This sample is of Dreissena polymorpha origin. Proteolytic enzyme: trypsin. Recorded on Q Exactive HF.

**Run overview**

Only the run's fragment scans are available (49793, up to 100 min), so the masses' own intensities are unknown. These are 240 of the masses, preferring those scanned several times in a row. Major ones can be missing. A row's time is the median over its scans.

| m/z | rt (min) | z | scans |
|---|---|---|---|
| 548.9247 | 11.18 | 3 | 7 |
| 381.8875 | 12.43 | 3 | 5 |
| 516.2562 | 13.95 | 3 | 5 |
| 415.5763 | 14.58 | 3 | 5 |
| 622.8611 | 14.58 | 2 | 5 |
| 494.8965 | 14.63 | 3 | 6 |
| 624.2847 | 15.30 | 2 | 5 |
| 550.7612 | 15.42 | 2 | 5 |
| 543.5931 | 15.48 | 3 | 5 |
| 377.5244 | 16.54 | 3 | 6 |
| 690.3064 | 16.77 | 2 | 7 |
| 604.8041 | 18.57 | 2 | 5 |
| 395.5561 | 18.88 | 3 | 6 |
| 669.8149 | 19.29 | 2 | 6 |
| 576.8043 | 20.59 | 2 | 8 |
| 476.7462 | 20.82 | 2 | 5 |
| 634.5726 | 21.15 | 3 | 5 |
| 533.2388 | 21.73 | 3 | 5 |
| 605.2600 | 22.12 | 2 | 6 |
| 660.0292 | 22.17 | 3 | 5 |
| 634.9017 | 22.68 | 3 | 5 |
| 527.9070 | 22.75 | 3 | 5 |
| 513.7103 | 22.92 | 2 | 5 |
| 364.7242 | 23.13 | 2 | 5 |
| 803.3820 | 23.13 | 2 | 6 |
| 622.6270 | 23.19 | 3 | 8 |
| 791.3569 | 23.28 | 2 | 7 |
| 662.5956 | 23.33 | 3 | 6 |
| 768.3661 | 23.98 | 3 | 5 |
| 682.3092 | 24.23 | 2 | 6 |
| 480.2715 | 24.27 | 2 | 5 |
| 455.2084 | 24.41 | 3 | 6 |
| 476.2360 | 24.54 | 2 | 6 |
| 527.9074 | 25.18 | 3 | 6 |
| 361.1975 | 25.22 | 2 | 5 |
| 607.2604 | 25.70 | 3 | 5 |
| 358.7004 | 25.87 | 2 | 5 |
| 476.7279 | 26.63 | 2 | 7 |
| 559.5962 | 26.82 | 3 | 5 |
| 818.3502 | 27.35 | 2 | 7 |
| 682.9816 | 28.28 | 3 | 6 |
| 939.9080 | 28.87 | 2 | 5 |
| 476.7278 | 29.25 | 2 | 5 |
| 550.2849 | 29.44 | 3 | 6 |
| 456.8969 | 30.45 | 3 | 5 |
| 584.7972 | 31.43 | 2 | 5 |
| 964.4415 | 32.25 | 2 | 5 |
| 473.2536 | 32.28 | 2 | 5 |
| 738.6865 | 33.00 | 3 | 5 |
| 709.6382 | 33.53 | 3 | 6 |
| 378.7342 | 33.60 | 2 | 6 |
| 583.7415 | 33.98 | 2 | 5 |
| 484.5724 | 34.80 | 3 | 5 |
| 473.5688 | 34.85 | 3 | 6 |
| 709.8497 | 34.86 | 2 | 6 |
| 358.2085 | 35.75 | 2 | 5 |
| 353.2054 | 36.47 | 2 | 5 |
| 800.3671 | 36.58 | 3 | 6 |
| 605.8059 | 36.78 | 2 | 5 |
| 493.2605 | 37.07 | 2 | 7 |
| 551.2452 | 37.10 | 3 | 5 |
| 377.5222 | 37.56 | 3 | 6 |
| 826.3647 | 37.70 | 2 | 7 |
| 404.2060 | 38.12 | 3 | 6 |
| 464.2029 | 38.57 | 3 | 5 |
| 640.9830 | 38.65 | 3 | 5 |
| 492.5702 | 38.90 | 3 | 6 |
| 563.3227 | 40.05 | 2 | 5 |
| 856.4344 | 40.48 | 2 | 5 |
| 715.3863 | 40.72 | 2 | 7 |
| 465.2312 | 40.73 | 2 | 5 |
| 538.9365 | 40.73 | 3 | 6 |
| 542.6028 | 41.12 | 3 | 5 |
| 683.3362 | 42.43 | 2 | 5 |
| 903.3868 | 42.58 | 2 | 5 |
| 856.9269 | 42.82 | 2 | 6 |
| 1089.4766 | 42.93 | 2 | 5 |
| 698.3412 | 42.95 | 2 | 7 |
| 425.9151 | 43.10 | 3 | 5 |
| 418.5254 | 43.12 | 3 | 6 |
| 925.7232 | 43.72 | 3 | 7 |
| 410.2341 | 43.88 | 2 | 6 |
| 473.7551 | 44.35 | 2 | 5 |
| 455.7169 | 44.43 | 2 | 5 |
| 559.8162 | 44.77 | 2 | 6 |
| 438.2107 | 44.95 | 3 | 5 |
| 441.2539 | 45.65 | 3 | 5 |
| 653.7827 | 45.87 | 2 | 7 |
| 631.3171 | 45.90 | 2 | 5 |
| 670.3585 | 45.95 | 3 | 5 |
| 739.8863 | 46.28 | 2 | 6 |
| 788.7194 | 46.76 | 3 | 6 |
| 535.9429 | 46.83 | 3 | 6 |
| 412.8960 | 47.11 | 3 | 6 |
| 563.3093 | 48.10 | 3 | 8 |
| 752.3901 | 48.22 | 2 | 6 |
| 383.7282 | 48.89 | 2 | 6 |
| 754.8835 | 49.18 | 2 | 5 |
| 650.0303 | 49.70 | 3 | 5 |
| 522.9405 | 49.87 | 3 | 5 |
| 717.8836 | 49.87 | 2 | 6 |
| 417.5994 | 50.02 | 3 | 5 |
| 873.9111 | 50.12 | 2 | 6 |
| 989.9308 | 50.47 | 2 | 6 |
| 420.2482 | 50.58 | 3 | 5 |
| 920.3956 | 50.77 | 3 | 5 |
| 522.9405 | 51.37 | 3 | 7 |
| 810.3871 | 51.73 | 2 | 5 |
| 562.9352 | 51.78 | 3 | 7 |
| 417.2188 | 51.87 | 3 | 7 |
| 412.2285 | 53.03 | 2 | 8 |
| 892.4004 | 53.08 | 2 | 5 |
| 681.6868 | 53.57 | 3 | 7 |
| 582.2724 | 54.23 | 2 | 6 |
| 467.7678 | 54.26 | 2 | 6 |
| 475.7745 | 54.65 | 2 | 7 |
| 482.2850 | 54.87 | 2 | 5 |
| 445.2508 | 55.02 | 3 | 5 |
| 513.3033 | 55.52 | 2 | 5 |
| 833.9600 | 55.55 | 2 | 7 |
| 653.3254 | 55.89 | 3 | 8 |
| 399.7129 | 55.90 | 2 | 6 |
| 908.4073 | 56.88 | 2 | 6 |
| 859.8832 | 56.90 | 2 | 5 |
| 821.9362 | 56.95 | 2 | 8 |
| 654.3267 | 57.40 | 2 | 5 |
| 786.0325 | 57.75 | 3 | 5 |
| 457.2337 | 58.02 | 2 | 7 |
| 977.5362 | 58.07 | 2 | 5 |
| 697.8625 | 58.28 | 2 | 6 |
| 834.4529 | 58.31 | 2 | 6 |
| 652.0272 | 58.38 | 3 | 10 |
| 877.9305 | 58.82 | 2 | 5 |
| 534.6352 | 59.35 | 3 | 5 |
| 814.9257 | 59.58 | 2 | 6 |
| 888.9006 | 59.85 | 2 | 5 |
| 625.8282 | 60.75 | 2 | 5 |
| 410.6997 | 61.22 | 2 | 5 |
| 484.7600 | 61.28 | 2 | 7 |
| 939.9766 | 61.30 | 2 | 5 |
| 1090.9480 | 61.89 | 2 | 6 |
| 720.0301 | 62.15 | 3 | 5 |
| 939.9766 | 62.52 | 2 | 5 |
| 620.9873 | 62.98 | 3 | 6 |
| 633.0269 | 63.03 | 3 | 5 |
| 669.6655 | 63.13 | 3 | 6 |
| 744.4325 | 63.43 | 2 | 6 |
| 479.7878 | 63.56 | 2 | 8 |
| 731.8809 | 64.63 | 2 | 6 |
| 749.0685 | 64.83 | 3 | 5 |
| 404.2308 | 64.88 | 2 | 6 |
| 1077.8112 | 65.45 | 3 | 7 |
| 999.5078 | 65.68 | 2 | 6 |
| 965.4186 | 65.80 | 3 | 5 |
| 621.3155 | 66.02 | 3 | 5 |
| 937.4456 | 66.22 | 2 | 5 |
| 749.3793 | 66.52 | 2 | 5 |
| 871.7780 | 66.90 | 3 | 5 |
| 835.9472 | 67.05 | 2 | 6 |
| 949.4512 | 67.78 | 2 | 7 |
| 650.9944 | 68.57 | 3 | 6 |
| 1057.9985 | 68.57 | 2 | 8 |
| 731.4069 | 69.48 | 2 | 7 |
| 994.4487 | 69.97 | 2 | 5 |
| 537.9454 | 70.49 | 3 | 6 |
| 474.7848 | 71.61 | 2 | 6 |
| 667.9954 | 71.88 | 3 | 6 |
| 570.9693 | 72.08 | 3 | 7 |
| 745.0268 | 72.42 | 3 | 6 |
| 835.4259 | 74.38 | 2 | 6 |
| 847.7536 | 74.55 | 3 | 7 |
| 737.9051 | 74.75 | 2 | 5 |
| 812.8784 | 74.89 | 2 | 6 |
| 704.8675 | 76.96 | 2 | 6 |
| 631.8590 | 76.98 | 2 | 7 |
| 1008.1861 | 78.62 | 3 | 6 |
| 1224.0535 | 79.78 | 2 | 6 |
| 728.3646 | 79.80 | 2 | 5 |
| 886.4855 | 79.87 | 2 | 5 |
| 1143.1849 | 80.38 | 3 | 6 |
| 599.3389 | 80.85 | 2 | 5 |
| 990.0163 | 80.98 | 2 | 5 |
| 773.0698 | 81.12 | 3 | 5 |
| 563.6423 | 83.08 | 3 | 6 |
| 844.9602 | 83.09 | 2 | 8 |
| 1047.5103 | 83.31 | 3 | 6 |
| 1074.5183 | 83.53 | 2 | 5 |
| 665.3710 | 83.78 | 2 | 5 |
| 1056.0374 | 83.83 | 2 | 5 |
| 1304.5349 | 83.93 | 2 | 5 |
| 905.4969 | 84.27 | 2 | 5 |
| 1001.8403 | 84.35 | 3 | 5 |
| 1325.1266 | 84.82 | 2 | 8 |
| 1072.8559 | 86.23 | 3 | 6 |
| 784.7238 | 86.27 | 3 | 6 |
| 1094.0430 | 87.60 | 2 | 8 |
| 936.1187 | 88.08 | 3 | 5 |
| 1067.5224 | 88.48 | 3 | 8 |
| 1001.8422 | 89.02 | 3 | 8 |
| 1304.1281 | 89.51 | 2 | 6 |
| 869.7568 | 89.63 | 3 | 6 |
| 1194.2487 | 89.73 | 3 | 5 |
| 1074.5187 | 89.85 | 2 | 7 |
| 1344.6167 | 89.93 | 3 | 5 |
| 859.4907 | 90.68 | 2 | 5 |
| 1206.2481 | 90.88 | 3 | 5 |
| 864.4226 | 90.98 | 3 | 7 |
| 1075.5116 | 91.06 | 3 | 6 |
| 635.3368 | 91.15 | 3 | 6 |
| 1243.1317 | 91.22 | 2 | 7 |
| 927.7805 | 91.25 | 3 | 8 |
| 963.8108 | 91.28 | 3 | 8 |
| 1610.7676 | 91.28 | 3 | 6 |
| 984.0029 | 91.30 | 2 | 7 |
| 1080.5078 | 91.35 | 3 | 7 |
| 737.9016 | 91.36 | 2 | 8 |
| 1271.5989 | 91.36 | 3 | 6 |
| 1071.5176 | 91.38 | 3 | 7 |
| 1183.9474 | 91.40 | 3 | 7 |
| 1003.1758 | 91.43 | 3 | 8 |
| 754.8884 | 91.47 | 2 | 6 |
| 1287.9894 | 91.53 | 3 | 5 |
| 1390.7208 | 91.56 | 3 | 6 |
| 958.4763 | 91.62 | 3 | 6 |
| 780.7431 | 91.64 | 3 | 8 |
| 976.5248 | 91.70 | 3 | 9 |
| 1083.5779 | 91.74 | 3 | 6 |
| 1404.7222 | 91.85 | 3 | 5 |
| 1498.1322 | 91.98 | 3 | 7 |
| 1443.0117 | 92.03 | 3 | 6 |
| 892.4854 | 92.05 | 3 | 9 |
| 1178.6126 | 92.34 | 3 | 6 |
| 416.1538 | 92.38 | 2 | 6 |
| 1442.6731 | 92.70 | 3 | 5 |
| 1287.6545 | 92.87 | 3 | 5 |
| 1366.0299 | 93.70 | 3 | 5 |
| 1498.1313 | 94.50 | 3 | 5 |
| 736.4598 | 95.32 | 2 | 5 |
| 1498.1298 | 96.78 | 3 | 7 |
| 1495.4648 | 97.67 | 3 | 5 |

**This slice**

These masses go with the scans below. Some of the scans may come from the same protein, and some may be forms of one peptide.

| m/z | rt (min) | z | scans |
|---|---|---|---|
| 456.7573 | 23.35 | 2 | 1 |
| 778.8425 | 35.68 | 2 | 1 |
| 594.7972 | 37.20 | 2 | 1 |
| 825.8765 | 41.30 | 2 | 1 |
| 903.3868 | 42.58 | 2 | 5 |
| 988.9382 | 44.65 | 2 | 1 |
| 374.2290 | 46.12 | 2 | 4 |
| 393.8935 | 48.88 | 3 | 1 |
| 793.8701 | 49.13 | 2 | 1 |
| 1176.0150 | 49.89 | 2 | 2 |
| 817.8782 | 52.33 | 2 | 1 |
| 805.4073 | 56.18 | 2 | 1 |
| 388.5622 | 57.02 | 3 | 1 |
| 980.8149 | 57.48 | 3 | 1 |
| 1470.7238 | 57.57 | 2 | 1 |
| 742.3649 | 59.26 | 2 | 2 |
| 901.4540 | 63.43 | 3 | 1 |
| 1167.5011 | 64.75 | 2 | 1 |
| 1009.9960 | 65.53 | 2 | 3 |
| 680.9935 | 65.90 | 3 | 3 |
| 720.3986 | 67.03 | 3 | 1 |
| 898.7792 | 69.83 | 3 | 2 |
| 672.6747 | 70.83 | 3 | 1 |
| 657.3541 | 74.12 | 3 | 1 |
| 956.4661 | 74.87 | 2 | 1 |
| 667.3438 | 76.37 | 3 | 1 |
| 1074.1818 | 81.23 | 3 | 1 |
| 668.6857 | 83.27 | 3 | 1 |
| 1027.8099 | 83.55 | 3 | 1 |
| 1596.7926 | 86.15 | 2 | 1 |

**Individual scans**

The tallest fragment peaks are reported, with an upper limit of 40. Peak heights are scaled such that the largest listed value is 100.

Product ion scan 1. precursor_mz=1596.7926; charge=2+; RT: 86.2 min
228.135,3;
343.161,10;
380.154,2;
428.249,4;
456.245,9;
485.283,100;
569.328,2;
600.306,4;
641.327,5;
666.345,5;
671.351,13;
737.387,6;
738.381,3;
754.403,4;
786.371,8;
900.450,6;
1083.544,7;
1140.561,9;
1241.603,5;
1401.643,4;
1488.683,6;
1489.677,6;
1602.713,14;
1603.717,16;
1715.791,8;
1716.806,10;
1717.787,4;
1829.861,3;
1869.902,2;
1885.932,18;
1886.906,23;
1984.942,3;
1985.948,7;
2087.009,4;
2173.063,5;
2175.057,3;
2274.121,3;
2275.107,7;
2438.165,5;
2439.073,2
Labelled peaks:
* 485.283 = y4
* 600.306 = y5
* 671.351 = y6
* 786.371 = y7
* 1083.544 = y10
* 1140.561 = y11
* 1241.603 = y12
* 1401.643 = y13
* 1488.683 = y14
* 1603.717 = y15
* 1716.806 = y16
* 1829.861 = y17
* 1886.906 = y18
* 1985.948 = y19
* 2087.009 = y20
* 2275.107 = y22
* 2438.165 = y23
* 343.161 = b3
* 456.245 = b4
* 569.328 = b5
* 754.403 = b7
* 666.345 = b6-17
* 737.387 = b7-17
* 900.450 = b8-17
* 428.249 = a4
* 228.135 = internal NL
* 1489.677 = y14 iso1
Suggested sequence: LDNLLNAYTSTVGLIN[Deamidated]SC[Carbamidomethyl]TGPSLDADPNVR with an M+1 precursor (confidence 45%); LDNLLNAYTSTVGLINSC[Carbamidomethyl]TGPSLDADPNVR with an M+2 precursor (confidence 40%)
From: Aspartyl aminopeptidase (DPMN_074403, A0A9D3YJQ0)

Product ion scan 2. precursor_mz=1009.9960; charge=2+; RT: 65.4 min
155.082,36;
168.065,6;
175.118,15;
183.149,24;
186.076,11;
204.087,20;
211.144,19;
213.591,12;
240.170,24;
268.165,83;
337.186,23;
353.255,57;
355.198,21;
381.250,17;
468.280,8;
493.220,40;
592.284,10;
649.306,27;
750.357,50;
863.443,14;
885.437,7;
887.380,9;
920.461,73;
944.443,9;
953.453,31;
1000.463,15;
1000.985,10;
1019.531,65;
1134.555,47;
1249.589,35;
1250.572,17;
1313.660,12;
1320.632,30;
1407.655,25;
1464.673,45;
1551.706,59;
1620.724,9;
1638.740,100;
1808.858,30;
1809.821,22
Labelled peaks:
* 175.118 = y1
* 493.220 = y4
* 592.284 = y5
* 649.306 = y6
* 750.357 = y7
* 863.443 = y8
* 920.461 = y9
* 1019.531 = y10
* 1134.555 = y11
* 1249.589 = y12
* 1320.632 = y13
* 1407.655 = y14
* 1464.673 = y15
* 1551.706 = y16
* 1638.740 = y17
* 1808.858 = y19
* 953.453 = y20(2+)
* 211.144 = b2
* 268.165 = b3
* 381.250 = b4
* 468.280 = b5
* 885.437 = b10
* 1000.463 = b11
* 1620.724 = y17-18
* 944.443 = y20-18(2+)
* 183.149 = a2
* 240.170 = a3
* 353.255 = a4
* 1000.985 = precursor-18(2+)
* 155.082 = internal PG
* 355.198 = internal PGIS
Suggested sequence: LPGISSGSADDVGITGVGTC[Carbamidomethyl]R (confidence 99%)
From: Uncharacterized protein (DPMN_031328, A0A9D4M2D1)

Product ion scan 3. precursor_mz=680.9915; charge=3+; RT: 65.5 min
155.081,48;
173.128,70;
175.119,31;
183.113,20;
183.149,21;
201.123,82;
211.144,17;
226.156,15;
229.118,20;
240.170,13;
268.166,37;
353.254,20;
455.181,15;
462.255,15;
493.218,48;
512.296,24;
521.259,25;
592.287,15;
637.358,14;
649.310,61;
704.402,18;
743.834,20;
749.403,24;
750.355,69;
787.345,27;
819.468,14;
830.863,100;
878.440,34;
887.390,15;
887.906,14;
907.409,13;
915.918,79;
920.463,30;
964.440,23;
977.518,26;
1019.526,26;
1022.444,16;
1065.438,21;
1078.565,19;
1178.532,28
Compared with scan 2, this peptide measures about 21.98 Da heavier. Recurring here: scan 2's b3, y1, y4, y5, y6, y7, y9 and y10. Shifted by that mass, divided by the ion's charge: that scan's b10 to 907.409, b11 to 1022.444, y20(2+) to 964.440.
Labelled peaks:
* 175.119 = y1
* 493.218 = y4
* 592.287 = y5
* 649.310 = y6
* 750.355 = y7
* 920.463 = y9
* 1019.526 = y10
* 743.834 = y15(2+)
* 787.345 = y16(2+)
* 830.863 = y17(2+)
* 915.918 = y19(2+)
* 964.440 = y20(2+)
* 211.144 = b2
* 268.166 = b3
* 907.409 = b10
* 1022.444 = b11
* 1178.532 = b13
* 183.149 = a2
* 240.170 = a3
* 155.081 = internal PG
* 173.128 = internal IS-28
* 183.113 = internal IS-18
* 201.123 = internal IS
Suggested sequence: LPGISSGSADDVGITGVGTC[Carbamidomethyl]R with a sodium ion in place of a proton (+21.982 Da) (unlocalised) (confidence 90%)
From: Uncharacterized protein (DPMN_031328, A0A9D4M2D1)

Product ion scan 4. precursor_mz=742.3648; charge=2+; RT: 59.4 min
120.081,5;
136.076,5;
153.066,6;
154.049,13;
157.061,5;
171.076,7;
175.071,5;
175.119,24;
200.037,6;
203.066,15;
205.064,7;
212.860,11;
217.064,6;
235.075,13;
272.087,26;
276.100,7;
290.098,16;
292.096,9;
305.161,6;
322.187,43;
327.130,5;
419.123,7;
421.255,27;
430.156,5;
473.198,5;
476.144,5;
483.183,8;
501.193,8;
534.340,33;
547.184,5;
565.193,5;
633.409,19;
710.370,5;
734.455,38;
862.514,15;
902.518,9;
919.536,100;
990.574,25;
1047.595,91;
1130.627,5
Labelled peaks: no ion series assigned
Suggested sequence: unidentified

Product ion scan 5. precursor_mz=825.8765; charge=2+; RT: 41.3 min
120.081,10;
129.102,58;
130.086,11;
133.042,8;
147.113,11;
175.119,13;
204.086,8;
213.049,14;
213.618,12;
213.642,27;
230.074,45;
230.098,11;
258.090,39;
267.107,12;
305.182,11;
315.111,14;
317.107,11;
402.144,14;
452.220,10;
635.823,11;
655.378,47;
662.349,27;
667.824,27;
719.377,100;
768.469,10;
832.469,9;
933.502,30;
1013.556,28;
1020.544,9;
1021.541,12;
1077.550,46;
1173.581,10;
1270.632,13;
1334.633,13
Labelled peaks:
* 147.113 = y1
* 305.182 = y3
* 452.220 = y4
* 662.349 = y6
* 719.377 = y7
* 832.469 = y8
* 933.502 = y9
* 1020.544 = y10
* 1077.550 = y11
* 1334.633 = y13
* 667.824 = y13(2+)
* 230.074 = b2
* 317.107 = b3
* 129.102 = y1-18
* 130.086 = y1-17
* 655.378 = y7-64
* 1013.556 = y11-64
* 635.823 = y13-64(2+)
* 213.049 = b2-17
* 258.090 = internal PC[Carbamidomethyl]
* 315.111 = internal PC[Carbamidomethyl]G
* 402.144 = internal SPC[Carbamidomethyl]G
* 133.042 = Imm-C(cam)
* 1021.541 = y10 iso1
Suggested sequence: NDSPC[Carbamidomethyl]GSTIGPIM[Oxidation]SAK (confidence 99%)
From: Aspartyl aminopeptidase (DPMN_074403, A0A9D3YJQ0)

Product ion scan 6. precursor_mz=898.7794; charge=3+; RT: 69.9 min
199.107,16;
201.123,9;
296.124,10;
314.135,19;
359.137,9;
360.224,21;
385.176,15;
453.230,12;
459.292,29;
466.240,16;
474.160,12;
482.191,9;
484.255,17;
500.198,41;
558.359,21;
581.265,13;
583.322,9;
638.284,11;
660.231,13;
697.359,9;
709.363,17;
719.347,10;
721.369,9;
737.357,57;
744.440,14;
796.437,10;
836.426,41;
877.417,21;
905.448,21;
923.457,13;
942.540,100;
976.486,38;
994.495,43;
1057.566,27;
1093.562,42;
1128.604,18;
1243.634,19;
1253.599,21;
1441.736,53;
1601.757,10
Labelled peaks: no ion series assigned
Suggested sequence: unidentified

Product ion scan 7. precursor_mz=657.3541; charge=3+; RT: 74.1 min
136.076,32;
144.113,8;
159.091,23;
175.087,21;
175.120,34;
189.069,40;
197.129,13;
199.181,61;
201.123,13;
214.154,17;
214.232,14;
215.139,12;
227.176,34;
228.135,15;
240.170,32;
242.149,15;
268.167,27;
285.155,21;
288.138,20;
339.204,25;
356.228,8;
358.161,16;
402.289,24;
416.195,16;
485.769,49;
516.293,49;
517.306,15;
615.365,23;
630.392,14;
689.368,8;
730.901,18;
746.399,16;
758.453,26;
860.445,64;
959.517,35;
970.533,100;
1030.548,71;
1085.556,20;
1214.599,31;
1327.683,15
Labelled peaks:
* 175.120 = y1
* 517.306 = y4
* 630.392 = y5
* 758.453 = y6
* 970.533 = y8
* 485.769 = y8(2+)
* 1085.556 = y9
* 1214.599 = y10
* 1327.683 = y11
* 189.069 = b2
* 288.138 = b3
* 416.195 = b4
* 285.155 = internal GVQ
* 358.161 = internal IED
Suggested sequence: MGVQILIEDPDQLDKVR with an M+1 precursor (confidence 99%)
From: T-complex protein 1 subunit alpha (DPMN_102628, A0A9D4LJC9)

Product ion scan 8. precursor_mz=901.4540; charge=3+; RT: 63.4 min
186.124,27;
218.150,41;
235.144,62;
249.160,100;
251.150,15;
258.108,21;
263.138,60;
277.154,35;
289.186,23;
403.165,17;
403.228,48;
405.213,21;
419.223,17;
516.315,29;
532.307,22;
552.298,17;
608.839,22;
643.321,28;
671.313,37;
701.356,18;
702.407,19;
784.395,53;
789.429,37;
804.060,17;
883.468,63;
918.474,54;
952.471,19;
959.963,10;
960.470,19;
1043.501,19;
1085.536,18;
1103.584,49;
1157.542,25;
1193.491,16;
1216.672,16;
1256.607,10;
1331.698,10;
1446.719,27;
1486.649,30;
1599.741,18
Labelled peaks:
* 218.150 = y2
* 289.186 = y3
* 403.228 = y4
* 516.315 = y5
* 789.429 = y7
* 918.474 = y8
* 1103.584 = y10
* 552.298 = y10(2+)
* 1216.672 = y11
* 608.839 = y11(2+)
* 1331.698 = y12
* 1446.719 = y13
* 959.963 = y17(2+)
* 277.154 = b2
* 405.213 = b3
* 671.313 = b5
* 784.395 = b6
* 883.468 = b7
* 1043.501 = b8
* 1157.542 = b9
* 1256.607 = b10
* 1486.649 = b12
* 1599.741 = b13
* 249.160 = a2
* 643.321 = a5
* 186.124 = internal GK
* 251.150 = internal HL
* 258.108 = internal QE
* 403.165 = internal EC[Carbamidomethyl]I
* 960.470 = y17(2+) iso1
Suggested sequence: YIQEHLVC[Carbamidomethyl]NVDDLGKEC[Carbamidomethyl]IINAAK (confidence 90%)
From: T-complex protein 1 subunit alpha (DPMN_102628, A0A9D4LJC9)

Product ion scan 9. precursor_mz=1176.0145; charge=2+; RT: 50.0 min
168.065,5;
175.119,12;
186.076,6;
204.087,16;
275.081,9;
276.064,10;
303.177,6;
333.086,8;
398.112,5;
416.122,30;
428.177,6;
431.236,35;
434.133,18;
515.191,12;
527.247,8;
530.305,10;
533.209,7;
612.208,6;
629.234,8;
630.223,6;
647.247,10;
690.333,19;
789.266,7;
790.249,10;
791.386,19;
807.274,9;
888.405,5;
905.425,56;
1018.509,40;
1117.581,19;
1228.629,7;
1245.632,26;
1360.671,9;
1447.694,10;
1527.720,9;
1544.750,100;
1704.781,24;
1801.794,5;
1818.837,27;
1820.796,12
Labelled peaks:
* 175.119 = y1
* 303.177 = y2
* 431.236 = y4
* 530.305 = y5
* 690.333 = y6
* 791.386 = y7
* 905.425 = y8
* 1018.509 = y9
* 1117.581 = y10
* 1245.632 = y11
* 1360.671 = y12
* 1447.694 = y13
* 1544.750 = y14
* 1704.781 = y15
* 1818.837 = y16
* 276.064 = b2
* 333.086 = b3
* 434.133 = b4
* 533.209 = b5
* 647.247 = b6
* 807.274 = b7
* 888.405 = y8-17
* 1527.720 = y14-17
* 1801.794 = y16-17
* 416.122 = b4-18
* 515.191 = b5-18
* 629.234 = b6-18
* 630.223 = b6-17
* 789.266 = b7-18
* 790.249 = b7-17
* 275.081 = internal NC[Carbamidomethyl]
* 428.177 = internal PSDQ
* 527.247 = internal PSDQV
Suggested sequence: C[Carbamidomethyl]DGTVNC[Carbamidomethyl]PSDQVINTC[Carbamidomethyl]VGAQR (confidence 99%)
From: Uncharacterized protein (DPMN_031328, A0A9D4M2D1)

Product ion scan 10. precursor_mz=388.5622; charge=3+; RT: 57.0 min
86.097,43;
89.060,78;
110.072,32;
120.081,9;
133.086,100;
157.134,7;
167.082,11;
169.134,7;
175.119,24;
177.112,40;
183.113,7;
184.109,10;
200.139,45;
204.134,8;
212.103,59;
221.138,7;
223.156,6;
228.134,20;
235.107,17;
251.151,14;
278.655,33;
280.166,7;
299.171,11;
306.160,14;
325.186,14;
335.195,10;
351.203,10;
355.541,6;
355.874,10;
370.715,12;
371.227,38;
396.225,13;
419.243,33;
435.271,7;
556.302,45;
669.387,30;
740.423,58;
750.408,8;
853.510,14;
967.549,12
Labelled peaks:
* 175.119 = y1
* 306.160 = y2
* 419.243 = y3
* 556.302 = y4
* 278.655 = y4(2+)
* 669.387 = y5
* 335.195 = y5(2+)
* 740.423 = y6
* 370.715 = y6(2+)
* 853.510 = y7
* 967.549 = y8
* 355.541 = y9(3+)
* 169.134 = a2
* 299.171 = internal NIA
* 325.186 = internal PNI
* 396.225 = internal PNIA
* 435.271 = internal IAIH
* 86.097 = Imm-L/I
* 110.072 = Imm-H
Suggested sequence: VPNIAIHLMR (confidence 99%)
From: Aspartyl aminopeptidase (DPMN_074403, A0A9D3YJQ0)

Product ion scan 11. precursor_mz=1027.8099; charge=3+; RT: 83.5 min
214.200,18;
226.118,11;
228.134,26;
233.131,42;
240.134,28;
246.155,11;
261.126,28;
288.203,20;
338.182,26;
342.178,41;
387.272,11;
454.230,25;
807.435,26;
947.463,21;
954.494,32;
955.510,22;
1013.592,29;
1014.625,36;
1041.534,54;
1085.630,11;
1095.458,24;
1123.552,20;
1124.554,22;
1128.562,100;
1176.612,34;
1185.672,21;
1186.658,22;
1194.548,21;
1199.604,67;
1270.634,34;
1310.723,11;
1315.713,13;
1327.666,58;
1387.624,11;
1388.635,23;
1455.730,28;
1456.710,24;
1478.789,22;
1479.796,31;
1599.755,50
Labelled peaks:
* 288.203 = y2
* 387.272 = y3
* 807.435 = y6
* 954.494 = y7
* 1041.534 = y8
* 1128.562 = y9
* 1199.604 = y10
* 1270.634 = y11
* 1327.666 = y12
* 1455.730 = y13
* 261.126 = b2
* 1095.458 = b9
* 1194.548 = b10
* 233.131 = a2
Suggested sequence: M[Oxidation]ISLFDNEEVGSESAQGAASSFQEYVLR with an M+1 precursor (confidence 85%); anything else (confidence 15%)
From: Aspartyl aminopeptidase (DPMN_074403, A0A9D3YJQ0)

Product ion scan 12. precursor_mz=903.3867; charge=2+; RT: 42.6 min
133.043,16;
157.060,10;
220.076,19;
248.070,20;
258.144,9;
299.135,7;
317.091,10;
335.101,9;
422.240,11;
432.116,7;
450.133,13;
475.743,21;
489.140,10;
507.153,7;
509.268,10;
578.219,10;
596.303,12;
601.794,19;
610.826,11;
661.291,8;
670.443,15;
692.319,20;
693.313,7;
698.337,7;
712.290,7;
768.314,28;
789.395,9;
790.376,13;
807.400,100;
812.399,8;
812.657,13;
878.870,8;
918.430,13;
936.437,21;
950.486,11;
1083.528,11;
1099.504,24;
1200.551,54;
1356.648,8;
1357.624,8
Labelled peaks:
* 422.240 = y3
* 509.268 = y4
* 596.303 = y5
* 807.400 = y7
* 936.437 = y8
* 1099.504 = y9
* 1200.551 = y10
* 1356.648 = y12
* 248.070 = b2
* 335.101 = b3
* 450.133 = b4
* 507.153 = b5
* 258.144 = y2-17
* 693.313 = y6-17
* 789.395 = y7-18
* 790.376 = y7-17
* 918.430 = y8-18
* 317.091 = b3-18
* 432.116 = b4-18
* 489.140 = b5-18
* 133.043 = a1
* 220.076 = a2
* 299.135 = internal PNS
* 661.291 = internal PNSSFQ
Suggested sequence: C[Carbamidomethyl]SSDGVTYEPNSSFQK (confidence 99%)
From: Uncharacterized protein (DPMN_031328, A0A9D4M2D1)

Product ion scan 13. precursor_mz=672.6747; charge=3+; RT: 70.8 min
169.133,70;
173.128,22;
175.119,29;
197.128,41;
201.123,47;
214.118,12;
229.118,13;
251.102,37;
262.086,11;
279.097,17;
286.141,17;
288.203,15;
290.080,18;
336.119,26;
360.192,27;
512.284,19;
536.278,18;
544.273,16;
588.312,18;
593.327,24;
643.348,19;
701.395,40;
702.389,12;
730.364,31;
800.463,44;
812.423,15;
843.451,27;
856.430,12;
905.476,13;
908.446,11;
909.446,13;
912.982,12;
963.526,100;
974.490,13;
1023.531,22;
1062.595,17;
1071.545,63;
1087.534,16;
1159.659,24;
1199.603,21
Labelled peaks:
* 175.119 = y1
* 288.203 = y2
* 730.364 = y6
* 843.451 = y7
* 974.490 = y8
* 1071.545 = y9
* 536.278 = y9(2+)
* 1199.603 = y11
* 856.430 = b9-18
* 286.141 = internal DIG
Suggested sequence: LGM[Oxidation]ATVDIGAPMLSMHSIR (confidence 90%)
From: Aspartyl aminopeptidase (DPMN_074403, A0A9D3YJQ0)

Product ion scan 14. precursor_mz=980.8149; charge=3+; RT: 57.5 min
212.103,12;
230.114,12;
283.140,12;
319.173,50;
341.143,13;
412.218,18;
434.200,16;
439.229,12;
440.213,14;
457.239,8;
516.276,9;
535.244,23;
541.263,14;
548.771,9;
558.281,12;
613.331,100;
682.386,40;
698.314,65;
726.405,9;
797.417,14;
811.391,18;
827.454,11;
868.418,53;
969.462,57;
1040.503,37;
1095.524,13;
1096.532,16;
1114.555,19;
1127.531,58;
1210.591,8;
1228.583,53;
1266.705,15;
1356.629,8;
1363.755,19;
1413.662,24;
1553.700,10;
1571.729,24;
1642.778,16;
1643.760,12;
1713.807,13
Labelled peaks:
* 319.173 = y3
* 434.200 = y4
* 535.244 = y5
* 698.314 = y6
* 811.391 = y7
* 868.418 = y8
* 969.462 = y9
* 1040.503 = y10
* 1127.531 = y11
* 1228.583 = y12
* 1356.629 = y13
* 1413.662 = y14
* 1571.729 = y16
* 1642.778 = y17
* 1713.807 = y18
* 230.114 = b2
* 457.239 = b5
* 558.281 = b6
* 1114.555 = b13
* 1553.700 = y16-18
* 212.103 = b2-18
* 283.140 = b3-18
* 341.143 = b4-17
* 439.229 = b5-18
* 440.213 = b5-17
* 541.263 = b6-17
* 797.417 = b9-18
* 1096.532 = b13-18
* 1210.591 = b14-17
Suggested sequence: QTAGVTGTVGGQGIAAGTGQTSATGIYTDSGR (confidence 99%)
From: Uncharacterized protein (DPMN_031328, A0A9D4M2D1)
Probably co-isolated: GVDKLC[Carbamidomethyl]YGTTPGQNSPPQTLTLPPNSAK, charge 3, m/z 981.16; its peaks: y5 516.276, y6 613.331, y12 1266.705, y13 1363.755

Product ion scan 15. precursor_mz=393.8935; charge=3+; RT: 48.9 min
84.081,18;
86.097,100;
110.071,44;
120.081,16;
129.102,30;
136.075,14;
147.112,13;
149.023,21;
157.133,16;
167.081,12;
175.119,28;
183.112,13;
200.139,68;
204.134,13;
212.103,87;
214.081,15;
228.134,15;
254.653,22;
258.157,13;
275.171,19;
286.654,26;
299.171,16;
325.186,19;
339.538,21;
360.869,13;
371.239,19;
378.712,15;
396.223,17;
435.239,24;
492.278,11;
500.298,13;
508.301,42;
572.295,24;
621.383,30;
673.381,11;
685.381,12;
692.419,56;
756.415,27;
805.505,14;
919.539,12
Compared with scan 10, this peptide measures about 15.99 Da heavier. The peaks in common include that scan's y1. Shifted by that mass, divided by the ion's charge: that scan's y3 to 435.239, y4 to 572.295, y4(2+) to 286.654, y5 to 685.381, y6 to 756.415.
Labelled peaks:
* 175.119 = y1
* 435.239 = y3
* 572.295 = y4
* 286.654 = y4(2+)
* 685.381 = y5
* 756.415 = y6
* 378.712 = y6(2+)
* 492.278 = y8(2+)
* 360.869 = y9(3+)
* 258.157 = y2-64
* 371.239 = y3-64
* 508.301 = y4-64
* 254.653 = y4-64(2+)
* 621.383 = y5-64
* 692.419 = y6-64
* 805.505 = y7-64
* 299.171 = internal NIA
* 325.186 = internal PNI
* 396.223 = internal PNIA
* 86.097 = Imm-L/I
* 110.071 = Imm-H
Suggested sequence: VPNIAIHLM[Oxidation]R (confidence 99%)
From: Aspartyl aminopeptidase (DPMN_074403, A0A9D3YJQ0)

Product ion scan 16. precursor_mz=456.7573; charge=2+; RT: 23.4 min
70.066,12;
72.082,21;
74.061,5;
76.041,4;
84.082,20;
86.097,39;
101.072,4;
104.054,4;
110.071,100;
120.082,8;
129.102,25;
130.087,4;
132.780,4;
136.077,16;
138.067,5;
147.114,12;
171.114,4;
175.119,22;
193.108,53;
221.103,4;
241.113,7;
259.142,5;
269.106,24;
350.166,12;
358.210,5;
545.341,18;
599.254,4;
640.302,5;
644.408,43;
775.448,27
Labelled peaks:
* 175.119 = y1
* 545.341 = y5
* 644.408 = y6
* 775.448 = y7
* 269.106 = b2
* 259.142 = y2-17
* 358.210 = y3-17
* 350.166 = b3-18
* 241.113 = a2
* 171.114 = internal VA
* 72.082 = Imm-V
* 74.061 = Imm-T
* 104.054 = Imm-M
* 110.071 = Imm-H
Suggested sequence: HMVAVVTR (confidence 90%)
From: Uncharacterized protein (DPMN_106528, A0A9D4K546)

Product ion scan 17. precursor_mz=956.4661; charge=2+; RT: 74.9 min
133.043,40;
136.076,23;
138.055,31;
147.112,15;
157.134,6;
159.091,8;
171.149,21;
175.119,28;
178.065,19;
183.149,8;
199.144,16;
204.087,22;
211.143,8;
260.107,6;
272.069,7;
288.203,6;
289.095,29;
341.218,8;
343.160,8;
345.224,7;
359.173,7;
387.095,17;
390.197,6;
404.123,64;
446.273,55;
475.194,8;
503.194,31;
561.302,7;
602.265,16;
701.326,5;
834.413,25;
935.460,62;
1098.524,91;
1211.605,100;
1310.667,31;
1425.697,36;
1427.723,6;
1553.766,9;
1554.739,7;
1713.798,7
Labelled peaks:
* 175.119 = y1
* 288.203 = y2
* 345.224 = y3
* 446.273 = y4
* 561.302 = y5
* 834.413 = y7
* 935.460 = y8
* 1098.524 = y9
* 1211.605 = y10
* 1310.667 = y11
* 1425.697 = y12
* 1553.766 = y13
* 1713.798 = y14
* 199.144 = b2
* 359.173 = b3
* 602.265 = b5
* 701.326 = b6
* 171.149 = a2
* 260.107 = internal VC[Carbamidomethyl]
* 289.095 = internal C[Carbamidomethyl]Q
* 343.160 = internal QDV
* 404.123 = internal C[Carbamidomethyl]QD
* 503.194 = internal VC[Carbamidomethyl]QD
* 133.043 = Imm-C(cam)
* 136.076 = Imm-Y
Suggested sequence: VVC[Carbamidomethyl]QDVLYTC[Carbamidomethyl]LDTGLR (confidence 99%)
From: Valine--tRNA ligase (DPMN_092184, A0A9D4R1F4)

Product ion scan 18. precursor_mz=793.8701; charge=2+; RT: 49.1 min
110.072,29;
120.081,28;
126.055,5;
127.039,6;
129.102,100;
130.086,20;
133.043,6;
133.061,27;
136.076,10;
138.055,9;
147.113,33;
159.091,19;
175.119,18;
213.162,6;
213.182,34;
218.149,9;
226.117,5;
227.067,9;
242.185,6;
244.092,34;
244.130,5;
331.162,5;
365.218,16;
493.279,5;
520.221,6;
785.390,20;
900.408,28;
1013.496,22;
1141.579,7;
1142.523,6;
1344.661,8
Labelled peaks:
* 147.113 = y1
* 218.149 = y2
* 365.218 = y3
* 493.279 = y4
* 785.390 = y6
* 900.408 = y7
* 1013.496 = y8
* 1141.579 = y9
* 244.092 = b2
* 129.102 = y1-18
* 130.086 = y1-17
* 227.067 = b2-17
* 242.185 = internal KI
* 244.130 = internal DK
* 331.162 = internal SDK
* 120.081 = Imm-F
* 136.076 = Imm-Y
Suggested sequence: DQSDKIDYEQFAK (confidence 99%)
From: EF-hand domain-containing protein (DPMN_067769, A0A9D3YXX2)

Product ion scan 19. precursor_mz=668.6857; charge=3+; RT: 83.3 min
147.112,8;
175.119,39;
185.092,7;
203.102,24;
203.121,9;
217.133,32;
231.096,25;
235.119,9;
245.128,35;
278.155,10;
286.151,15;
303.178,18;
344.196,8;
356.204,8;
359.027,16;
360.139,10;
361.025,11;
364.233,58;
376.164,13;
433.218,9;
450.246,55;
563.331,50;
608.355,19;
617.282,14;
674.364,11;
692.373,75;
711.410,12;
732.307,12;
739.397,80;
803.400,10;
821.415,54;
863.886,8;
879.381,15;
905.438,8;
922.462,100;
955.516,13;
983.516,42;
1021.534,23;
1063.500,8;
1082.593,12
Labelled peaks:
* 175.119 = y1
* 303.178 = y2
* 450.246 = y3
* 563.331 = y4
* 692.373 = y5
* 821.415 = y6
* 922.462 = y7
* 1021.534 = y8
* 364.233 = b3
* 608.355 = b5
* 739.397 = b6
* 983.516 = b8
* 1082.593 = b9
* 286.151 = y2-17
* 433.218 = y3-17
* 674.364 = y5-18
* 803.400 = y6-18
* 905.438 = y7-17
* 203.102 = internal TE-28
* 217.133 = internal PF-28
* 231.096 = internal TE
* 235.119 = internal HP
* 245.128 = internal PF
* 344.196 = internal PFV
* 360.139 = internal TEE
Suggested sequence: LLHPFMPFVTEELFQR (confidence 99%)
From: Valine--tRNA ligase (DPMN_092184, A0A9D4R1F4)

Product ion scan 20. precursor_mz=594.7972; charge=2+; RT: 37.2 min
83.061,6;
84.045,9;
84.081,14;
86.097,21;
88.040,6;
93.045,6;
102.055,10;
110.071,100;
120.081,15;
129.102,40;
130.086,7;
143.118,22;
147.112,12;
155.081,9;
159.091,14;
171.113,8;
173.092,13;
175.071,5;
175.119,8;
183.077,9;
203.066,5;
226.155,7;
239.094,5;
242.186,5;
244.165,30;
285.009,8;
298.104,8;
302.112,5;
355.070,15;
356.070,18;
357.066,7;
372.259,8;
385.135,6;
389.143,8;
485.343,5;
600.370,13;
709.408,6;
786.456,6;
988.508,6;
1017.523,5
Labelled peaks:
* 147.112 = y1
* 244.165 = y2
* 372.259 = y3
* 485.343 = y4
* 600.370 = y5
* 786.456 = y6
* 988.508 = y8
* 129.102 = y1-18
* 130.086 = y1-17
* 226.155 = y2-18
* 183.077 = b2-18
* 298.104 = b3-18
* 385.135 = b4-18
* 102.055 = a1
* 173.092 = a2
* 389.143 = internal DSW
* 84.045 = Imm-E-18
* 84.081 = Imm-K-17
* 86.097 = Imm-L/I
* 88.040 = Imm-D
* 159.091 = Imm-W
Suggested sequence: EADSWDLKPK (confidence 99%)
From: Aspartyl aminopeptidase (DPMN_074403, A0A9D3YJQ0)

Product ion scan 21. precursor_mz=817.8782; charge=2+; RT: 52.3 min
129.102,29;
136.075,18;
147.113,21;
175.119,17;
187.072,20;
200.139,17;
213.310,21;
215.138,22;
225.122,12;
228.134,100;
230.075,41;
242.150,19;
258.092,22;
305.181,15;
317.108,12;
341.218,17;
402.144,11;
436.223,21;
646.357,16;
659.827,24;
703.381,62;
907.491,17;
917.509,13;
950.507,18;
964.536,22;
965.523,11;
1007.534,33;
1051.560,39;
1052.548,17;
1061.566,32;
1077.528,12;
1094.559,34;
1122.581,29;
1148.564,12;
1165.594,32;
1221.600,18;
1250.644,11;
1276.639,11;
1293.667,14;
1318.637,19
Against scan 5, the neutral mass is about 16.00 Da lighter. Recurring here: scan 5's b2, b3, y1 and y3. Moved by the same mass: that scan's y4 to 436.223, y6 to 646.357, y7 to 703.381, y9 to 917.509, y11 to 1061.566.
Labelled peaks:
* 147.113 = y1
* 305.181 = y3
* 436.223 = y4
* 646.357 = y6
* 703.381 = y7
* 917.509 = y9
* 1061.566 = y11
* 1221.600 = y12
* 1318.637 = y13
* 659.827 = y13(2+)
* 230.075 = b2
* 317.108 = b3
* 129.102 = y1-18
* 200.139 = y2-18
* 402.144 = internal SPC[Carbamidomethyl]G
Suggested sequence: NDSPC[Carbamidomethyl]GSTIGPIMSAK (confidence 99%)
From: Aspartyl aminopeptidase (DPMN_074403, A0A9D3YJQ0)

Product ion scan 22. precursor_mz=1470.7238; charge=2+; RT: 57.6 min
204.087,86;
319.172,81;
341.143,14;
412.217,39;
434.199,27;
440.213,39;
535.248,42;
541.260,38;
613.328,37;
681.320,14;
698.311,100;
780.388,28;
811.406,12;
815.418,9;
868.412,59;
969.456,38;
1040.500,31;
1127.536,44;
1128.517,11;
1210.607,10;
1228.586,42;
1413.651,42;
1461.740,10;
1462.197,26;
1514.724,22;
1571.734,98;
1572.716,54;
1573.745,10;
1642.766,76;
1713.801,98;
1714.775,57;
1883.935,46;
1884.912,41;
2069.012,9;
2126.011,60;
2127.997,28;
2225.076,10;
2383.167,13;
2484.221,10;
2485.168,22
The same neutral mass as scan 14, in a different charge state and at about the same time. The peaks in common include that scan's y9, y10, y11, y12, y14, y16, y17 and y18.
Labelled peaks:
* 319.172 = y3
* 434.199 = y4
* 535.248 = y5
* 698.311 = y6
* 811.406 = y7
* 868.412 = y8
* 969.456 = y9
* 1040.500 = y10
* 1127.536 = y11
* 1228.586 = y12
* 1413.651 = y14
* 1514.724 = y15
* 1571.734 = y16
* 1642.766 = y17
* 1713.801 = y18
* 1883.935 = y20
* 2069.012 = y22
* 2126.011 = y23
* 2225.076 = y24
* 2383.167 = y26
* 2484.221 = y27
* 815.418 = b9
* 341.143 = b4-17
* 440.213 = b5-17
* 541.260 = b6-17
* 1210.607 = b14-17
* 1461.740 = precursor-18(2+)
* 1462.197 = precursor-17(2+)
Suggested sequence: QTAGVTGTVGGQGIAAGTGQTSATGIYTDSGR (confidence 99%)
From: Uncharacterized protein (DPMN_031328, A0A9D4M2D1)

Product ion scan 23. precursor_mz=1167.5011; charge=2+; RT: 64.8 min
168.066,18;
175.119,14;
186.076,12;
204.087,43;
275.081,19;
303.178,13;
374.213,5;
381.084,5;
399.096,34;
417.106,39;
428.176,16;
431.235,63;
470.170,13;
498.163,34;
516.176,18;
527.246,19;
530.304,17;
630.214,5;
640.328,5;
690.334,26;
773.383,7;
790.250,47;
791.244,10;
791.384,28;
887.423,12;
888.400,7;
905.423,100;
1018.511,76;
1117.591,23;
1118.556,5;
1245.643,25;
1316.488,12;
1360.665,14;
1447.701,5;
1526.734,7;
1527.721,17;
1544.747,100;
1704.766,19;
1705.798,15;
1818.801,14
Against scan 9, this peptide measures about 17.03 Da lighter. Shared peaks include scan 9's y9, y10, y11, y12, y13, y14, y15 and y16. Moved by the same mass: scan 9's b4 to 417.106, b5 to 516.176, b6 to 630.214, b7 to 790.250.
Labelled peaks:
* 175.119 = y1
* 303.178 = y2
* 374.213 = y3
* 431.235 = y4
* 530.304 = y5
* 690.334 = y6
* 791.384 = y7
* 905.423 = y8
* 1018.511 = y9
* 1117.591 = y10
* 1245.643 = y11
* 1360.665 = y12
* 1447.701 = y13
* 1544.747 = y14
* 1704.766 = y15
* 1818.801 = y16
* 417.106 = b4
* 516.176 = b5
* 630.214 = b6
* 790.250 = b7
* 1316.488 = b12
* 773.383 = y7-18
* 887.423 = y8-18
* 888.400 = y8-17
* 1526.734 = y14-18
* 1527.721 = y14-17
* 399.096 = b4-18
* 498.163 = b5-18
* 275.081 = internal NC[Carbamidomethyl]
* 428.176 = internal PSDQ
* 527.246 = internal PSDQV
* 640.328 = internal PSDQVI
Suggested sequence: C[Pyro-carbamidomethyl]DGTVNC[Carbamidomethyl]PSDQVINTC[Carbamidomethyl]VGAQR (confidence 70%); anything else (confidence 30%)
From: Uncharacterized protein (DPMN_031328, A0A9D4M2D1), if the peptide is right

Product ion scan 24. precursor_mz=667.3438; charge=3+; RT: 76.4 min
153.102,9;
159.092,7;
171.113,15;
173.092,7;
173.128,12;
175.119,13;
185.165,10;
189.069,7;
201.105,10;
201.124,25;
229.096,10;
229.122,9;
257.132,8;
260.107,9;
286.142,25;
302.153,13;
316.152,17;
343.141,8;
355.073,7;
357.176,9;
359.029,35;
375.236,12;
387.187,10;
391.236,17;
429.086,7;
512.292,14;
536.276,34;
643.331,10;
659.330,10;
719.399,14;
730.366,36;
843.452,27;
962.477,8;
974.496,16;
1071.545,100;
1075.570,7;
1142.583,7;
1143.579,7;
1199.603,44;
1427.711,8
Against scan 13, the neutral mass is about 15.99 Da lighter. Shared peaks include scan 13's y1, y6, y7, y8, y9, y9(2+) and y11.
Labelled peaks:
* 175.119 = y1
* 375.236 = y3
* 512.292 = y4
* 643.331 = y5
* 730.366 = y6
* 843.452 = y7
* 974.496 = y8
* 1071.545 = y9
* 536.276 = y9(2+)
* 1142.583 = y10
* 1199.603 = y11
* 1427.711 = y13
* 171.113 = b2
* 302.153 = b3
* 357.176 = y6-17(2+)
* 153.102 = b2-18
* 173.092 = internal AT
* 173.128 = internal TV-28
* 189.069 = internal GM
* 201.124 = internal TV
* 260.107 = internal GMA
* 286.142 = internal DIG
* 316.152 = internal TVD
* 387.187 = internal ATVD
* 1143.579 = y10 iso1
Suggested sequence: LGMATVDIGAPMLSMHSIR (confidence 99%)
From: Aspartyl aminopeptidase (DPMN_074403, A0A9D3YJQ0)

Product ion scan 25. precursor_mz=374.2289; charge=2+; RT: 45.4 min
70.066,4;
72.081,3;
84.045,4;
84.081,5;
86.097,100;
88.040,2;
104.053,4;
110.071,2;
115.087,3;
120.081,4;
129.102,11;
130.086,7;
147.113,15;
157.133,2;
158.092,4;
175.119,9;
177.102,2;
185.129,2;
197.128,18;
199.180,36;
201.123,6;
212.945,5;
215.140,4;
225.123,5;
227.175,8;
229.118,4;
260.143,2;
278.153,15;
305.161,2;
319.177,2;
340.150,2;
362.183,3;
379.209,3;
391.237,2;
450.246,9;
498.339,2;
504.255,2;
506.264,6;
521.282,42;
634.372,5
Labelled peaks:
* 175.119 = y1
* 379.209 = y3
* 450.246 = y4
* 521.282 = y5
* 634.372 = y6
* 227.175 = b2
* 158.092 = y1-17
* 305.161 = y2-17
* 362.183 = y3-17
* 504.255 = y5-17
* 199.180 = a2
* 157.133 = internal LA-28
* 185.129 = internal LA
* 86.097 = Imm-L/I
* 120.081 = Imm-F
Suggested sequence: LLAAGFR (confidence 99%)
From: Aspartyl aminopeptidase (DPMN_074403, A0A9D3YJQ0)

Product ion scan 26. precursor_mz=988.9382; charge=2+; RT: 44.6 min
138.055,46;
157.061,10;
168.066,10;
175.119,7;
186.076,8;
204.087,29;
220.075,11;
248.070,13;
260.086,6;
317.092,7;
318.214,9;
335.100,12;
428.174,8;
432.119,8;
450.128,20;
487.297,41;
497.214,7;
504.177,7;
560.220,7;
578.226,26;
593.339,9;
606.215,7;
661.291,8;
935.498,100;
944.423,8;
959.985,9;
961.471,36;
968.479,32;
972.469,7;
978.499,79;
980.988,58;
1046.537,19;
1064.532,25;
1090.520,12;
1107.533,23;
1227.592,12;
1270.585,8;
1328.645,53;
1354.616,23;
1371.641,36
Relative to scan 12, the neutral mass is about 171.10 Da heavier. Recurring here: scan 12's b2, b3 and b4. Shifted by that mass: that scan's y3 to 593.339 (y4 here), y7 to 978.499 (y8 here), y8 to 1107.533 (y9 here), y9 to 1270.585 (y10 here), y10 to 1371.641 (y11 here).
Labelled peaks:
* 318.214 = y2
* 593.339 = y4
* 978.499 = y8
* 1107.533 = y9
* 1270.585 = y10
* 1371.641 = y11
* 248.070 = b2
* 335.100 = b3
* 450.128 = b4
* 606.215 = b6
* 961.471 = y8-17
* 1090.520 = y9-17
* 1354.616 = y11-17
* 317.092 = b3-18
* 432.119 = b4-18
* 220.075 = a2
* 260.086 = internal SDG
* 428.174 = internal EPNS
* 661.291 = internal PNSSFQ
Suggested sequence: C[Carbamidomethyl]SSDGVTYEPNSSFQK[Carbamyl]K (confidence 85%); anything else (confidence 15%)
From: Uncharacterized protein (DPMN_031328, A0A9D4M2D1)

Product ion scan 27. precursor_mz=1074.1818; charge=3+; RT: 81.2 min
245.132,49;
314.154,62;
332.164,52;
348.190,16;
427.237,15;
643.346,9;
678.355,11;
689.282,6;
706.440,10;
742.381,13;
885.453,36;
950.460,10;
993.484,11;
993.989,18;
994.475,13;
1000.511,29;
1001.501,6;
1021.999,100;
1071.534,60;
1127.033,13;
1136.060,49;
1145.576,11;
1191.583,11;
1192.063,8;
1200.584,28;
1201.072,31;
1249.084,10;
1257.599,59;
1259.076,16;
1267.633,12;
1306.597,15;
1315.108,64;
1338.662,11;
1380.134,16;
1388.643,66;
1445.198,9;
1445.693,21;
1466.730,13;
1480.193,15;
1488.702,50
Labelled peaks:
* 706.440 = y5
* 678.355 = y11(2+)
* 742.381 = y13(2+)
* 885.453 = y16(2+)
* 993.484 = y18(2+)
* 1021.999 = y19(2+)
* 1071.534 = y20(2+)
* 1136.060 = y21(2+)
* 1200.584 = y22(2+)
* 1257.599 = y23(2+)
* 1315.108 = y24(2+)
* 1388.643 = y25(2+)
* 1445.198 = y26(2+)
* 1488.702 = y27(2+)
* 245.132 = b2
* 332.164 = b3
* 1267.633 = y10-17
* 1466.730 = y13-17
* 1191.583 = y22-18(2+)
* 1192.063 = y22-17(2+)
* 1249.084 = y23-17(2+)
* 1306.597 = y24-17(2+)
* 1380.134 = y25-17(2+)
* 1480.193 = y27-17(2+)
* 314.154 = b3-18
* 427.237 = b4-18
* 348.190 = internal SLF
* 993.989 = y18(2+) iso1
* 1445.693 = y26(2+) iso1
Suggested sequence: MISLFDNEEVGSESAQGAASSFQEYVLRR (confidence 99%)
From: Aspartyl aminopeptidase (DPMN_074403, A0A9D3YJQ0)

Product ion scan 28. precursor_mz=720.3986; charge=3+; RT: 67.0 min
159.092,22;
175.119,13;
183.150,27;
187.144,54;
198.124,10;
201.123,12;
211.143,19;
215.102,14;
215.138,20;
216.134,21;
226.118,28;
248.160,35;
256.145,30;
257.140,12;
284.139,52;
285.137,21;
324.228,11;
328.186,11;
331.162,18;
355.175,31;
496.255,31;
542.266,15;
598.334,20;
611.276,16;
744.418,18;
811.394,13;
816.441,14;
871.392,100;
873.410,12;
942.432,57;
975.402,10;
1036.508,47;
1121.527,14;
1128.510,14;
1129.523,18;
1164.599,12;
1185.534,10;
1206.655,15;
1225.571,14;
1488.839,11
Labelled peaks:
* 248.160 = y2
* 811.394 = y6
* 1036.508 = y8
* 1164.599 = y9
* 744.418 = y12(2+)
* 216.134 = b2
* 331.162 = b3
* 198.124 = b2-18
* 324.228 = internal PLL
* 328.186 = internal DVI
* 159.092 = Imm-W
Suggested sequence: SKDVIEPLLKPQWYVDTK (confidence 90%)
From: Valine--tRNA ligase (DPMN_092184, A0A9D4R1F4)

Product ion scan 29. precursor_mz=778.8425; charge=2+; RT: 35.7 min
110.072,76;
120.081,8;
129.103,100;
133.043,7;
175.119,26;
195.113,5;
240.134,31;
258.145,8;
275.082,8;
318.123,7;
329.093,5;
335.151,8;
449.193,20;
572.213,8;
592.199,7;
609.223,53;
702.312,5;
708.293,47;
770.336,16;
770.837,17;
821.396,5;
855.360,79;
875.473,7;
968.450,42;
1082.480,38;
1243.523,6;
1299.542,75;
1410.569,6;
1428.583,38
Labelled peaks:
* 175.119 = y1
* 335.151 = y2
* 449.193 = y3
* 609.223 = y4
* 708.293 = y5
* 855.360 = y6
* 968.450 = y7
* 1082.480 = y8
* 1299.542 = y10
* 1428.583 = y11
* 258.145 = b2
* 318.123 = y2-17
* 592.199 = y4-17
* 1410.569 = y11-18
* 240.134 = b2-18
* 572.213 = b5-17
* 770.336 = precursor-17(2+)
* 275.082 = internal C[Carbamidomethyl]N
* 120.081 = Imm-F
* 133.043 = Imm-C(cam)
* 770.837 = precursor-17(2+) iso1
Suggested sequence: KEGC[Carbamidomethyl]NLFVC[Carbamidomethyl]NC[Carbamidomethyl]R (confidence 99%)
From: Uncharacterized protein (DPMN_031328, A0A9D4M2D1)

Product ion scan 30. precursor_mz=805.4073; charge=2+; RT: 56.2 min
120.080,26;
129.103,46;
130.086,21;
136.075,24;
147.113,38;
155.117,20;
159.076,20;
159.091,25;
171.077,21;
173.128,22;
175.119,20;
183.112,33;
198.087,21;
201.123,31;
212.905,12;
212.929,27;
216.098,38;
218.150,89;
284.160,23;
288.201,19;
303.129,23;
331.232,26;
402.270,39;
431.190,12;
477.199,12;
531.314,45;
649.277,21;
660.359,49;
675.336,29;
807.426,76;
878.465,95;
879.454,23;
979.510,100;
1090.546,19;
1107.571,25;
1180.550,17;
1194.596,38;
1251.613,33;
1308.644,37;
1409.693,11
Labelled peaks:
* 147.113 = y1
* 218.150 = y2
* 331.232 = y3
* 402.270 = y4
* 531.314 = y5
* 660.359 = y6
* 807.426 = y7
* 878.465 = y8
* 979.510 = y9
* 1107.571 = y10
* 1194.596 = y11
* 1251.613 = y12
* 1308.644 = y13
* 1409.693 = y14
* 201.123 = b2
* 129.103 = y1-18
* 130.086 = y1-17
* 1090.546 = y10-17
* 183.112 = b2-18
* 284.160 = b3-18
* 173.128 = a2
* 159.076 = internal TG
* 198.087 = internal SQ-18
* 216.098 = internal SQ
* 303.129 = internal STGG
* 477.199 = internal AFEE
* 120.080 = Imm-F
Suggested sequence: ISTGGSQTAFEEAIAK (confidence 99%)
From: Aspartyl aminopeptidase (DPMN_074403, A0A9D3YJQ0)

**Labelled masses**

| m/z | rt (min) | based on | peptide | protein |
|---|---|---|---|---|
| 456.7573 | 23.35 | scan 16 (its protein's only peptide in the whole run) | HMVAVVTR | Uncharacterized protein (A0A9D4K546) (rests on one peptide) |
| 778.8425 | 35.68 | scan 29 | KEGC[Carbamidomethyl]NLFVC[Carbamidomethyl]NC[Carbamidomethyl]R | Uncharacterized protein (A0A9D4M2D1) |
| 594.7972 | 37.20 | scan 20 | EADSWDLKPK | Aspartyl aminopeptidase (A0A9D3YJQ0) |
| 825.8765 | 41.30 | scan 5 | NDSPC[Carbamidomethyl]GSTIGPIM[Oxidation]SAK | Aspartyl aminopeptidase (A0A9D3YJQ0) |
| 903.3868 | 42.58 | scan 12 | C[Carbamidomethyl]SSDGVTYEPNSSFQK | Uncharacterized protein (A0A9D4M2D1) |
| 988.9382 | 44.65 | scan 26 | C[Carbamidomethyl]SSDGVTYEPNSSFQK[Carbamyl]K | Uncharacterized protein (A0A9D4M2D1) |
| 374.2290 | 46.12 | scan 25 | LLAAGFR | Aspartyl aminopeptidase (A0A9D3YJQ0) |
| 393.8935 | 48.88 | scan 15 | VPNIAIHLM[Oxidation]R | Aspartyl aminopeptidase (A0A9D3YJQ0) |
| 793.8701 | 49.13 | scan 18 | DQSDKIDYEQFAK | EF-hand domain-containing protein (A0A9D3YXX2) |
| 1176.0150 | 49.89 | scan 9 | C[Carbamidomethyl]DGTVNC[Carbamidomethyl]PSDQVINTC[Carbamidomethyl]VGAQR | Uncharacterized protein (A0A9D4M2D1) |
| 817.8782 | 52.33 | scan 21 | NDSPC[Carbamidomethyl]GSTIGPIMSAK | Aspartyl aminopeptidase (A0A9D3YJQ0) |
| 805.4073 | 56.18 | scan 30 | ISTGGSQTAFEEAIAK | Aspartyl aminopeptidase (A0A9D3YJQ0) |
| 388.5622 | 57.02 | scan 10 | VPNIAIHLMR | Aspartyl aminopeptidase (A0A9D3YJQ0) |
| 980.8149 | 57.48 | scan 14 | QTAGVTGTVGGQGIAAGTGQTSATGIYTDSGR | Uncharacterized protein (A0A9D4M2D1) |
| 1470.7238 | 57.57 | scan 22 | QTAGVTGTVGGQGIAAGTGQTSATGIYTDSGR | Uncharacterized protein (A0A9D4M2D1) |
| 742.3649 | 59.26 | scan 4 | unknown | - |
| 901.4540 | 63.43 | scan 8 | YIQEHLVC[Carbamidomethyl]NVDDLGKEC[Carbamidomethyl]IINAAK | T-complex protein 1 subunit alpha (A0A9D4LJC9) |
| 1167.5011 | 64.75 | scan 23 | C[Pyro-carbamidomethyl]DGTVNC[Carbamidomethyl]PSDQVINTC[Carbamidomethyl]VGAQR (uncertain) | Uncharacterized protein (A0A9D4M2D1), if the peptide is right |
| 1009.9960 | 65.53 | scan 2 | LPGISSGSADDVGITGVGTC[Carbamidomethyl]R | Uncharacterized protein (A0A9D4M2D1) |
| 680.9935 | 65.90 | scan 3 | LPGISSGSADDVGITGVGTC[Carbamidomethyl]R + a sodium ion in place of a proton (+21.982 Da) (site open) | Uncharacterized protein (A0A9D4M2D1) |
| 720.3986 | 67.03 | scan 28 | SKDVIEPLLKPQWYVDTK | Valine--tRNA ligase (A0A9D4R1F4) |
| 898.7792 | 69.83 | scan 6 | unknown | - |
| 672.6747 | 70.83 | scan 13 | LGM[Oxidation]ATVDIGAPMLSMHSIR | Aspartyl aminopeptidase (A0A9D3YJQ0) |
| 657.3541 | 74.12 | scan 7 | MGVQILIEDPDQLDKVR with an M+1 precursor | T-complex protein 1 subunit alpha (A0A9D4LJC9) |
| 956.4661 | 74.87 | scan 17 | VVC[Carbamidomethyl]QDVLYTC[Carbamidomethyl]LDTGLR | Valine--tRNA ligase (A0A9D4R1F4) |
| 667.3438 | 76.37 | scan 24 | LGMATVDIGAPMLSMHSIR | Aspartyl aminopeptidase (A0A9D3YJQ0) |
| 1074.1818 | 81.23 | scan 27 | MISLFDNEEVGSESAQGAASSFQEYVLRR | Aspartyl aminopeptidase (A0A9D3YJQ0) |
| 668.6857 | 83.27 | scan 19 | LLHPFMPFVTEELFQR | Valine--tRNA ligase (A0A9D4R1F4) |
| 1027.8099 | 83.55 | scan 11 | M[Oxidation]ISLFDNEEVGSESAQGAASSFQEYVLR with an M+1 precursor | Aspartyl aminopeptidase (A0A9D3YJQ0) |
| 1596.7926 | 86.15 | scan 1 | LDNLLNAYTSTVGLIN[Deamidated]SC[Carbamidomethyl]TGPSLDADPNVR with an M+1 precursor (uncertain) | Aspartyl aminopeptidase (A0A9D3YJQ0) |

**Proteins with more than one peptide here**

- Scans 1, 5, 10, 11, 13, 15, 20, 21, 24, 25, 27 and 30: 9 peptides of Aspartyl aminopeptidase (DPMN_074403, A0A9D3YJQ0). These scans cover residues 35-41, 45-54, 155-164, 261-335 and 405-439 of its 470 residues.
- Scans 2, 3, 9, 12, 14, 22, 26 and 29: 6 peptides of Uncharacterized protein (DPMN_031328, A0A9D4M2D1). These scans cover residues 38-118 and 131-151 of its 179 residues. Scan 23 may belong here too.
- Scans 7 and 8: 2 peptides of T-complex protein 1 subunit alpha (DPMN_102628, A0A9D4LJC9). These scans cover residues 134-156 and 251-267 of its 555 residues.
- Scans 17, 19 and 28: 3 peptides of Valine--tRNA ligase (DPMN_092184, A0A9D4R1F4). These scans cover residues 461-478 and 838-869 of its 1059 residues.